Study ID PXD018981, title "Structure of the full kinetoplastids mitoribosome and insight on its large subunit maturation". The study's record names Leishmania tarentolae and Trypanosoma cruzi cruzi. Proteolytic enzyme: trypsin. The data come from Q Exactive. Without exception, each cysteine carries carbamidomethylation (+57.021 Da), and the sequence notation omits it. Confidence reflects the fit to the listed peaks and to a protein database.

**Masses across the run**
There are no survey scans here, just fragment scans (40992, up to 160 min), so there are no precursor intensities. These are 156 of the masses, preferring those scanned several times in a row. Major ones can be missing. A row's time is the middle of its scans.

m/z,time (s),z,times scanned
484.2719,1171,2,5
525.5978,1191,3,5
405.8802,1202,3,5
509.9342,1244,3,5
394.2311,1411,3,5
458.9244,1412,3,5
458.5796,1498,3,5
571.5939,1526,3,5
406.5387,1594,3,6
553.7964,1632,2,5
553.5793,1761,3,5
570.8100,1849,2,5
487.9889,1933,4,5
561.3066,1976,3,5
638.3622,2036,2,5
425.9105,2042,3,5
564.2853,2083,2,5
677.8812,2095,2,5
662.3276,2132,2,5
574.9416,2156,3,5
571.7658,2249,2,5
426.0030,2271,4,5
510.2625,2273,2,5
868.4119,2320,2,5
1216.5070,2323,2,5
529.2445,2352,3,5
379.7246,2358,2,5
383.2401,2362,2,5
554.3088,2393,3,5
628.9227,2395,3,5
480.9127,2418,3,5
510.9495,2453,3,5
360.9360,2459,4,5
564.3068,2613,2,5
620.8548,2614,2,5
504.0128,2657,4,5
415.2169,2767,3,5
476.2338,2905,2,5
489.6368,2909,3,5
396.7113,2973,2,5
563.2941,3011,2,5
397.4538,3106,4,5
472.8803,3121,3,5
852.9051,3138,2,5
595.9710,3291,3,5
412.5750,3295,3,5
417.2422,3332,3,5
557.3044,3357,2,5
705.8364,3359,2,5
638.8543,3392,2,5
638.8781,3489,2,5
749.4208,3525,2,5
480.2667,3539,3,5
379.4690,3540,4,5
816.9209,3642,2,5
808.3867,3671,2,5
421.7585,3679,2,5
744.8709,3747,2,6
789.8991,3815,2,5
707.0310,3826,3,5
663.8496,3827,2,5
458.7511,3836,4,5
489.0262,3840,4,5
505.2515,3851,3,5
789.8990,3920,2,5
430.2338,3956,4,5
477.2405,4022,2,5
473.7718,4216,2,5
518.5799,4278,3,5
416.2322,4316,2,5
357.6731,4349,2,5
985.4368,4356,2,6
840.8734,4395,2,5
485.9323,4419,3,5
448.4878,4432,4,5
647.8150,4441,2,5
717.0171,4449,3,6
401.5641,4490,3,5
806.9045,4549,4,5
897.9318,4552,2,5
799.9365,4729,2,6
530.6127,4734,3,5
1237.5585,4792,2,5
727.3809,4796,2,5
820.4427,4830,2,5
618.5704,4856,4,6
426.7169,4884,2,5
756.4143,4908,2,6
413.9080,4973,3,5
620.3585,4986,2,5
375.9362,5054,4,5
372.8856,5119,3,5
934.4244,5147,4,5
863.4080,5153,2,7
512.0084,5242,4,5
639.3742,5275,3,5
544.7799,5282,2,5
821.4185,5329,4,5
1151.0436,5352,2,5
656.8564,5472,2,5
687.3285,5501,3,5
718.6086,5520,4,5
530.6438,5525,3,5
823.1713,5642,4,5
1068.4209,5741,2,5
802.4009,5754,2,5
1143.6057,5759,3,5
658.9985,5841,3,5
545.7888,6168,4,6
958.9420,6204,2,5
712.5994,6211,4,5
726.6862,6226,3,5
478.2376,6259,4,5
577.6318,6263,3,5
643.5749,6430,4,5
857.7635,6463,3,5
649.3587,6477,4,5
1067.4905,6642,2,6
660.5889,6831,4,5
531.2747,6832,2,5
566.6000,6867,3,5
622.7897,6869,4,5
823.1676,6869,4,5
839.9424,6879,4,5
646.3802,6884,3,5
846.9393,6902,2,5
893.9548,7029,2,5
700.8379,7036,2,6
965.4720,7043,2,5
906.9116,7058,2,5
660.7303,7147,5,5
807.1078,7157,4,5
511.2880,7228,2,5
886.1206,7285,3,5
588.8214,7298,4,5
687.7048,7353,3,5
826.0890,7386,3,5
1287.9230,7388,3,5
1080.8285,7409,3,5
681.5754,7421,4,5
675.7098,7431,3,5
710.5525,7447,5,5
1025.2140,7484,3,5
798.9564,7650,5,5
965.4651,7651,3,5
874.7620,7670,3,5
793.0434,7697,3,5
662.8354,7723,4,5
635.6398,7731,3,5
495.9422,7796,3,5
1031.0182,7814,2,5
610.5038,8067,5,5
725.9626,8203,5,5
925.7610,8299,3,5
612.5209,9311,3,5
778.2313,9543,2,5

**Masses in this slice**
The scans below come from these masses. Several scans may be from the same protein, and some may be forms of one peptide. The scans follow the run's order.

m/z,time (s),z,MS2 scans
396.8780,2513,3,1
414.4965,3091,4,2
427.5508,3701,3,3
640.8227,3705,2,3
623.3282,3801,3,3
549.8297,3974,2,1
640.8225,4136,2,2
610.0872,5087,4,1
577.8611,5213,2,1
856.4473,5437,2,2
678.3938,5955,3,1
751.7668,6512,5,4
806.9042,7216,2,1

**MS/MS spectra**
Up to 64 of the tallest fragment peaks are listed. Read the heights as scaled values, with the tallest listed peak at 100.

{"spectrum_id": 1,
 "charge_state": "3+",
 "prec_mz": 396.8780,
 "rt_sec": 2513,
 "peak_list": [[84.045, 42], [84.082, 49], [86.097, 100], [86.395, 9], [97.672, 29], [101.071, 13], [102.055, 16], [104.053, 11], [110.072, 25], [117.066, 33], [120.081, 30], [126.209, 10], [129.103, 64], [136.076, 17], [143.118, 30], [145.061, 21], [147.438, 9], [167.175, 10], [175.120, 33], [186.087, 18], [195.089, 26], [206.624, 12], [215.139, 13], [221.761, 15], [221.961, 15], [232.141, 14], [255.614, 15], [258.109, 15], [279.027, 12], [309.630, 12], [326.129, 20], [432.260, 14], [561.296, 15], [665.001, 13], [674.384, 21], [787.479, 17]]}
Potential peptides:
#1 SGQELLEKER [very high, 99%]
Source protein: Mitochondrial RNA binding complex 1 subunit (LtaPh_3106500, A0A640KPT8)
Ion assignments:
84.05	imm E-H2O
84.08	imm K-NH3
86.10	imm L/I
101.07	imm Q
102.06	imm E
117.07	a2
145.06	b2
175.12	y1
432.26	y3
561.30	y4
674.38	y5
787.48	y6

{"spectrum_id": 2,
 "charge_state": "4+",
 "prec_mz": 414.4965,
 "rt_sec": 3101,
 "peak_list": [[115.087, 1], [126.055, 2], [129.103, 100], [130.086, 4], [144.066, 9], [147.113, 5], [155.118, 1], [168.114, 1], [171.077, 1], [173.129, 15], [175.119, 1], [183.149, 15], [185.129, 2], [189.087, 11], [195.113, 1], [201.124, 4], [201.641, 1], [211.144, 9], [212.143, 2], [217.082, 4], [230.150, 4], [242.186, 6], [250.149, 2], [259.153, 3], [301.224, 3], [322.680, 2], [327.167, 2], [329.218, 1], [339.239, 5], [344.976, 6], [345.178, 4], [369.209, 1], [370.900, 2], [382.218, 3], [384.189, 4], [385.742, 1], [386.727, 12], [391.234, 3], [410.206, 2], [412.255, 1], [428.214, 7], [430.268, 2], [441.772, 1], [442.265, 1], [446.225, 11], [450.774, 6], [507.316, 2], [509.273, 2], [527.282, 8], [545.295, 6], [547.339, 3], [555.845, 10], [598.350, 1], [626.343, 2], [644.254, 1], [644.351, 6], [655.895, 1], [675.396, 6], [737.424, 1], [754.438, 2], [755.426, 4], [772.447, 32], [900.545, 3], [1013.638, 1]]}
Potential peptides: unknown

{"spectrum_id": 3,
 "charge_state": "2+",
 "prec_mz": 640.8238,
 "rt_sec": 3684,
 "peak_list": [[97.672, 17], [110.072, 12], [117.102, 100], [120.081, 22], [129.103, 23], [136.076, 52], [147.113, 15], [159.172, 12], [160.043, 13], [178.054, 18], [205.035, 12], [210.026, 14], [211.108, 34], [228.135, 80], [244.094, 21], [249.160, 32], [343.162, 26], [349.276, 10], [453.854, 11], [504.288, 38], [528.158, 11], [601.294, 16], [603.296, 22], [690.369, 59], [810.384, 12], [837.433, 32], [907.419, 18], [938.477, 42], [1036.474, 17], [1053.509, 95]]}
Potential peptides:
#1 VQDTFWSNRK [very high, 99%]
Source protein: Uncharacterized protein (LtaPh_2824300, A0A640KLN4)
Ion assignments:
120.08	imm F
129.10	y1-H2O
147.11	y1
211.11	b2-NH3
228.14	b2
244.09	internal-QD
343.16	b3
504.29	y4
690.37	y5
837.43	y6
938.48	y7
1036.47	y8-NH3
1053.51	y8

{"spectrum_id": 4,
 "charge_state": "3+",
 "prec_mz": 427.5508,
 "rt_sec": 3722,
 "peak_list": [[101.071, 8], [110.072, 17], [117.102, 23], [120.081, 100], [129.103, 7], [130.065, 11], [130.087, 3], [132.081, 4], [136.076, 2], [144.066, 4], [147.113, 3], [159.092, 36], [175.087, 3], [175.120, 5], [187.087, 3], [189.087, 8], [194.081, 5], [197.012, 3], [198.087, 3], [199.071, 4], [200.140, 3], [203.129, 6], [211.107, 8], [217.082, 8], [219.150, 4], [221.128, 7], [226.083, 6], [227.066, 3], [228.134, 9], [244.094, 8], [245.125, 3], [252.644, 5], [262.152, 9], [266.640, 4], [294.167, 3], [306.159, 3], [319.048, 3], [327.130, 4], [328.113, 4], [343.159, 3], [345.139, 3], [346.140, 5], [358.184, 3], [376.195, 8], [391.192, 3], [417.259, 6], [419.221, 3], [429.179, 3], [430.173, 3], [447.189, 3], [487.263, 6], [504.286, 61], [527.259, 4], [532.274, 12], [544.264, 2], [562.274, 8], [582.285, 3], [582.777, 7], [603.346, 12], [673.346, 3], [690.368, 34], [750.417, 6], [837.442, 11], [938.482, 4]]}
Same neutral mass as scan 3, at another charge. Shared peaks include that scan's b2, b3, y1, y4, y5, y6 and y7.
Potential peptides:
#1 VQDTFWSNRK [very high, 99%]
Source protein: Uncharacterized protein (LtaPh_2824300, A0A640KLN4)
Ion assignments:
101.07	imm Q
120.08	imm F
129.10	y1-H2O
130.09	y1-NH3
147.11	y1
159.09	imm W
189.09	internal-DT-CO
199.07	internal-DT-H2O
200.14	a2
211.11	b2-NH3
217.08	internal-DT
228.13	b2
244.09	internal-QD
252.64	y4²⁺
327.13	internal-QDT-H2O
343.16	b3
345.14	internal-QDT
358.18	internal-SNR
417.26	y3
419.22	y6²⁺
487.26	y4-NH3
504.29	y4
527.26	y8²⁺
544.26	internal-WSNR
582.29	y9-H2O²⁺
582.78	y9-NH3²⁺
673.35	y5-NH3
690.37	y5
837.44	y6
938.48	y7
Looks chimeric with: RHTHFVLESR, charge 3, m/z 427.90; its peaks: y1 175.12, y2 262.15, b2 294.17, y3 391.19, b4 532.27, y5 603.35, y6 750.42

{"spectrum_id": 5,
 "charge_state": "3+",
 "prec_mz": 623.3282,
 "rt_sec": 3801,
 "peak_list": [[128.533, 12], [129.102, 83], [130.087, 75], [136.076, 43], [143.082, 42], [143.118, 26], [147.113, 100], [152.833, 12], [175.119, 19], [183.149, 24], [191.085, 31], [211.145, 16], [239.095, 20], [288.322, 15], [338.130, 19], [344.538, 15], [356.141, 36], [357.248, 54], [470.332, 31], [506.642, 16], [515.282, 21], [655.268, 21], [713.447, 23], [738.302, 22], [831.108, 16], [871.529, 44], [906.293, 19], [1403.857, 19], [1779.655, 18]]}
Potential peptides:
#1 SMHNQGTLQSAKDLPIK [high, 90%]
Source protein: Uncharacterized protein (LtaPh_2824300, A0A640KLN4)
Ion assignments:
129.10	y1-H2O
130.09	y1-NH3
147.11	y1
183.15	internal-LP-CO
191.09	a2
211.15	internal-LP
338.13	b3-H2O
356.14	b3
357.25	y3
470.33	y4
655.27	b6
713.45	y6
738.30	b7-H2O
871.53	y8

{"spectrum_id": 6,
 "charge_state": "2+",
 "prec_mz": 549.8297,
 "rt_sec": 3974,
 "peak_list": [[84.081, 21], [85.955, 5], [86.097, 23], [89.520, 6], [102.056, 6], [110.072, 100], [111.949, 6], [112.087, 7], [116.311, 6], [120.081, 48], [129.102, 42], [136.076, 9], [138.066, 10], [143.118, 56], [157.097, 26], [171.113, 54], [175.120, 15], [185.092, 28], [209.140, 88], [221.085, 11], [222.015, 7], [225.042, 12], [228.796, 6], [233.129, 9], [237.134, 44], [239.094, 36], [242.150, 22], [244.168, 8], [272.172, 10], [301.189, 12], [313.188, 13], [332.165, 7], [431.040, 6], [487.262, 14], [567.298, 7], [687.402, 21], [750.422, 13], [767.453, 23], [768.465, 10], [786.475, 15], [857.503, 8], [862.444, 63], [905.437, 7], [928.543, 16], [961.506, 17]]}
Potential peptides:
#1 AVAAVATTLGPK [very high, 99%]
Source protein: Chaperonin HSP60, mitochondrial (G9HQ60)
Ion assignments:
84.08	imm K-NH3
86.10	imm L/I
129.10	y1-H2O
143.12	a2
171.11	b2
242.15	b3
244.17	y2
301.19	y3
313.19	b4
687.40	y7
768.47	y8-H2O
786.48	y8
857.50	y9
928.54	y10

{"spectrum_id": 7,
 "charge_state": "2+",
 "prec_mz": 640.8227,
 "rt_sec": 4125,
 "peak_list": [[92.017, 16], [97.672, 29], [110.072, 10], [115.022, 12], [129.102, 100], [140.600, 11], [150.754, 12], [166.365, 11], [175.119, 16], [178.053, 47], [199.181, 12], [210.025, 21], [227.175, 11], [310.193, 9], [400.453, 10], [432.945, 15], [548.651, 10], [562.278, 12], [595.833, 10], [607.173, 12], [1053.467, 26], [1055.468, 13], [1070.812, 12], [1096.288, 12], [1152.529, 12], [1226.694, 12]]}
Potential peptides:
#1 KVQDTFWSNR [high, 90%]
Source protein: Uncharacterized protein (LtaPh_2824300, A0A640KLN4)
Ion assignments:
175.12	y1
562.28	y4
1053.47	y8
1152.53	y9

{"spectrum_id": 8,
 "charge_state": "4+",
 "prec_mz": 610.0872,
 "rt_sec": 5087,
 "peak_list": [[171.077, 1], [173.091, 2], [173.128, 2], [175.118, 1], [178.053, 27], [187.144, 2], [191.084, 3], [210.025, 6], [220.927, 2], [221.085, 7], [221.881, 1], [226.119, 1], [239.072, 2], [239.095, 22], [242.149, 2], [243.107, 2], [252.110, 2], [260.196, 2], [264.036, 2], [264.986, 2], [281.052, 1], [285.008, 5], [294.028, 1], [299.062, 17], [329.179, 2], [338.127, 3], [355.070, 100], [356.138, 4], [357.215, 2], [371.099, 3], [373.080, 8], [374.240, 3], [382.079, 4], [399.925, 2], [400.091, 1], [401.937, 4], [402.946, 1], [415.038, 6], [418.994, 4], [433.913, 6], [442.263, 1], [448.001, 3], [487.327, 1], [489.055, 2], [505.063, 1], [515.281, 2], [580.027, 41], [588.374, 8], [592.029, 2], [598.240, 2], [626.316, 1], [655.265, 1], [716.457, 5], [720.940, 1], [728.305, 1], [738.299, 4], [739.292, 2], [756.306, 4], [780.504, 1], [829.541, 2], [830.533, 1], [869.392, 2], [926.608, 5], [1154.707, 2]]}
Relative to scan 5, the neutral mass is about 569.36 Da heavier. Recurring here: scan 5's b3 and b6. Moved by the same mass: scan 5's y1 to 716.46 (y6 here), y3 to 926.61 (y8 here).
Potential peptides:
#1 SMHNQGTLQSAKDLPIKTINIK [very high, 99%]
Source protein: Uncharacterized protein (LtaPh_2824300, A0A640KLN4)
Ion assignments:
191.08	a2
260.20	y2
338.13	b3-H2O
356.14	b3
357.22	y3-NH3
374.24	y3
487.33	y4
588.37	y5
598.24	b5
655.27	b6
716.46	y6
720.94	y13²⁺
738.30	b7-H2O
739.29	b7-NH3
756.31	b7
829.54	y7
869.39	b8
926.61	y8
1154.71	y10

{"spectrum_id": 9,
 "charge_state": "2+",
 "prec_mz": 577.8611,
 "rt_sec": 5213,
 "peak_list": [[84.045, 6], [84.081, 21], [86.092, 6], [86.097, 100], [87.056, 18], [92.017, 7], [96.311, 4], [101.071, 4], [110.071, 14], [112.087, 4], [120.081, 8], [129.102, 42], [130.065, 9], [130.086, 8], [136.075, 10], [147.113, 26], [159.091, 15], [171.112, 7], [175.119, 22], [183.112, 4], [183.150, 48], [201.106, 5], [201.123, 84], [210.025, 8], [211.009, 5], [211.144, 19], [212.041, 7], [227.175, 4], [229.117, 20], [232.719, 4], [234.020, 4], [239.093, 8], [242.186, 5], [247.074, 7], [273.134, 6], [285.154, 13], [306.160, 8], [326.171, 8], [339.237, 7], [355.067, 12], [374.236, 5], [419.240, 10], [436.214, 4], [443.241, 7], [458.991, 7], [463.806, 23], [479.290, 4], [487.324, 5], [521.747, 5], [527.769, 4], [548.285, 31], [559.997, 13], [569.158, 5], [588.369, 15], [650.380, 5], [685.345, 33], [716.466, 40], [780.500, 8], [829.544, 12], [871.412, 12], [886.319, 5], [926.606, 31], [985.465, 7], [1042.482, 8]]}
Relative to scan 8, this peptide measures about 1282.61 Da lighter. Shared peaks include scan 8's y3, y4, y5, y6, y7 and y8.
Potential peptides:
#1 DLPIKTINIK [very high, 99%]
Source protein: Uncharacterized protein (LtaPh_2824300, A0A640KLN4)
Ion assignments:
84.08	imm K-NH3
86.10	imm L/I
87.06	imm N
129.10	y1-H2O
130.09	y1-NH3
147.11	y1
183.15	internal-LP-CO
201.12	a2
211.14	internal-LP
229.12	b2
242.19	y2-H2O
326.17	b3
339.24	internal-PIK
374.24	y3
463.81	y8²⁺
487.32	y4
588.37	y5
650.38	b6-H2O
716.47	y6
829.54	y7
926.61	y8
Looks chimeric with: IGNWHELMR, charge 2, m/z 578.29; its peaks: b2 171.11, y1 175.12, b3 285.15, y2 306.16, y3 419.24, y4 548.29, y5 685.35, y7 985.47, y8 1042.48

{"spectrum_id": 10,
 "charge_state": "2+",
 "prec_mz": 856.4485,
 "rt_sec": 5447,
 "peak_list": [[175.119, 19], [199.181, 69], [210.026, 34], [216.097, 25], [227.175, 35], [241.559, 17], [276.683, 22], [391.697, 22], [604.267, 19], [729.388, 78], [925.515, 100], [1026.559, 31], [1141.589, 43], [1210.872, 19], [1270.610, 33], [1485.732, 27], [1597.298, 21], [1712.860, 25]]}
Potential peptides:
#1 LISQEDTPVPTQLDR [very high, 99%]
Source protein: Mitochondrial RNA binding complex 1 subunit (LtaPh_3106500, A0A640KPT8)
Ion assignments:
175.12	y1
199.18	a2
216.10	internal-SQ
227.18	b2
729.39	y6
925.52	y8
1026.56	y9
1141.59	y10
1270.61	y11
1485.73	y13

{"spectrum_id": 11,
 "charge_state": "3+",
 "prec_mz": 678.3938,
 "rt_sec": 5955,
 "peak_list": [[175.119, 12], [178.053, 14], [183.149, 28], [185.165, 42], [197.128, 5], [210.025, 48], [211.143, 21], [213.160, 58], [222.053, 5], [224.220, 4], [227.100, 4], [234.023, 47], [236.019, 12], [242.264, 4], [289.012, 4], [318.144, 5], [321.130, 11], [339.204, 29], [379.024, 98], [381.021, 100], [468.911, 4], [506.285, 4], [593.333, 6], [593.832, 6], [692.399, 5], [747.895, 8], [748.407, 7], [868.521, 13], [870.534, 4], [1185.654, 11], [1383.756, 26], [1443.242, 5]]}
Potential peptides: not identified

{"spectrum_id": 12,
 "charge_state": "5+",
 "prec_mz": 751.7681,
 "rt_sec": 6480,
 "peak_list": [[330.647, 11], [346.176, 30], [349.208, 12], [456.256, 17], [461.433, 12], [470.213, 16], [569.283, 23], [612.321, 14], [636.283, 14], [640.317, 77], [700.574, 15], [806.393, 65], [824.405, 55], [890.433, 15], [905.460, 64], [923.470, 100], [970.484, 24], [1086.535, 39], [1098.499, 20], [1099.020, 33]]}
Potential peptides: no confident match

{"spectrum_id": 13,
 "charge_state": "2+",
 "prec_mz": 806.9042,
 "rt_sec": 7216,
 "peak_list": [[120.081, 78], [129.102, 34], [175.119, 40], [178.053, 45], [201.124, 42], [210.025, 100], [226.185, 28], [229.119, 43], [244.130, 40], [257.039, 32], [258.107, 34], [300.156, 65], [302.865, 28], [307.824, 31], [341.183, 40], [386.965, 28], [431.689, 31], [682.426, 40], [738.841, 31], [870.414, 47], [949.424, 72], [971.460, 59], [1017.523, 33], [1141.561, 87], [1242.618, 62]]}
Potential peptides:
#1 LDAATGLTSLCFTSR [very high, 99%]
Source protein: Dead/DEAH box helicase-like protein (LtaPh_0908600, A0A640KF27)
Ion assignments:
120.08	imm F
175.12	y1
201.12	a2
229.12	b2
244.13	internal-AAT
258.11	internal-DAA
300.16	b3
870.41	y7
971.46	y8
1141.56	y10
1242.62	y11

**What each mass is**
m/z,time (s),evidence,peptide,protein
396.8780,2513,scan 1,SGQELLEKER,Mitochondrial RNA binding complex 1 subunit (A0A640KPT8)
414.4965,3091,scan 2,unknown,-
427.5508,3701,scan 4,VQDTFWSNRK,Uncharacterized protein (A0A640KLN4)
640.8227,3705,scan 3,VQDTFWSNRK,Uncharacterized protein (A0A640KLN4)
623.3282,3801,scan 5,SMHNQGTLQSAKDLPIK,Uncharacterized protein (A0A640KLN4)
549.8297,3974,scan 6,AVAAVATTLGPK,"Chaperonin HSP60, mitochondrial (G9HQ60)"
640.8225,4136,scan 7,KVQDTFWSNR,Uncharacterized protein (A0A640KLN4)
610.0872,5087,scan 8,SMHNQGTLQSAKDLPIKTINIK,Uncharacterized protein (A0A640KLN4)
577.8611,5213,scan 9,DLPIKTINIK,Uncharacterized protein (A0A640KLN4)
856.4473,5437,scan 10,LISQEDTPVPTQLDR,Mitochondrial RNA binding complex 1 subunit (A0A640KPT8)
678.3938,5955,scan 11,unknown,-
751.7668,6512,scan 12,unknown,-
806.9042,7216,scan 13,LDAATGLTSLCFTSR,Dead/DEAH box helicase-like protein (A0A640KF27)

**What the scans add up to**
- Scans 1 and 10: 2 peptides of Mitochondrial RNA binding complex 1 subunit (LtaPh_3106500, A0A640KPT8). These scans cover residues 572-581 and 677-691 of its 1015 residues.
- Scans 3, 4, 5, 7, 8 and 9: 5 peptides of Uncharacterized protein (LtaPh_2824300, A0A640KLN4). These scans cover residues 200-210 and 218-239 of its 244 residues.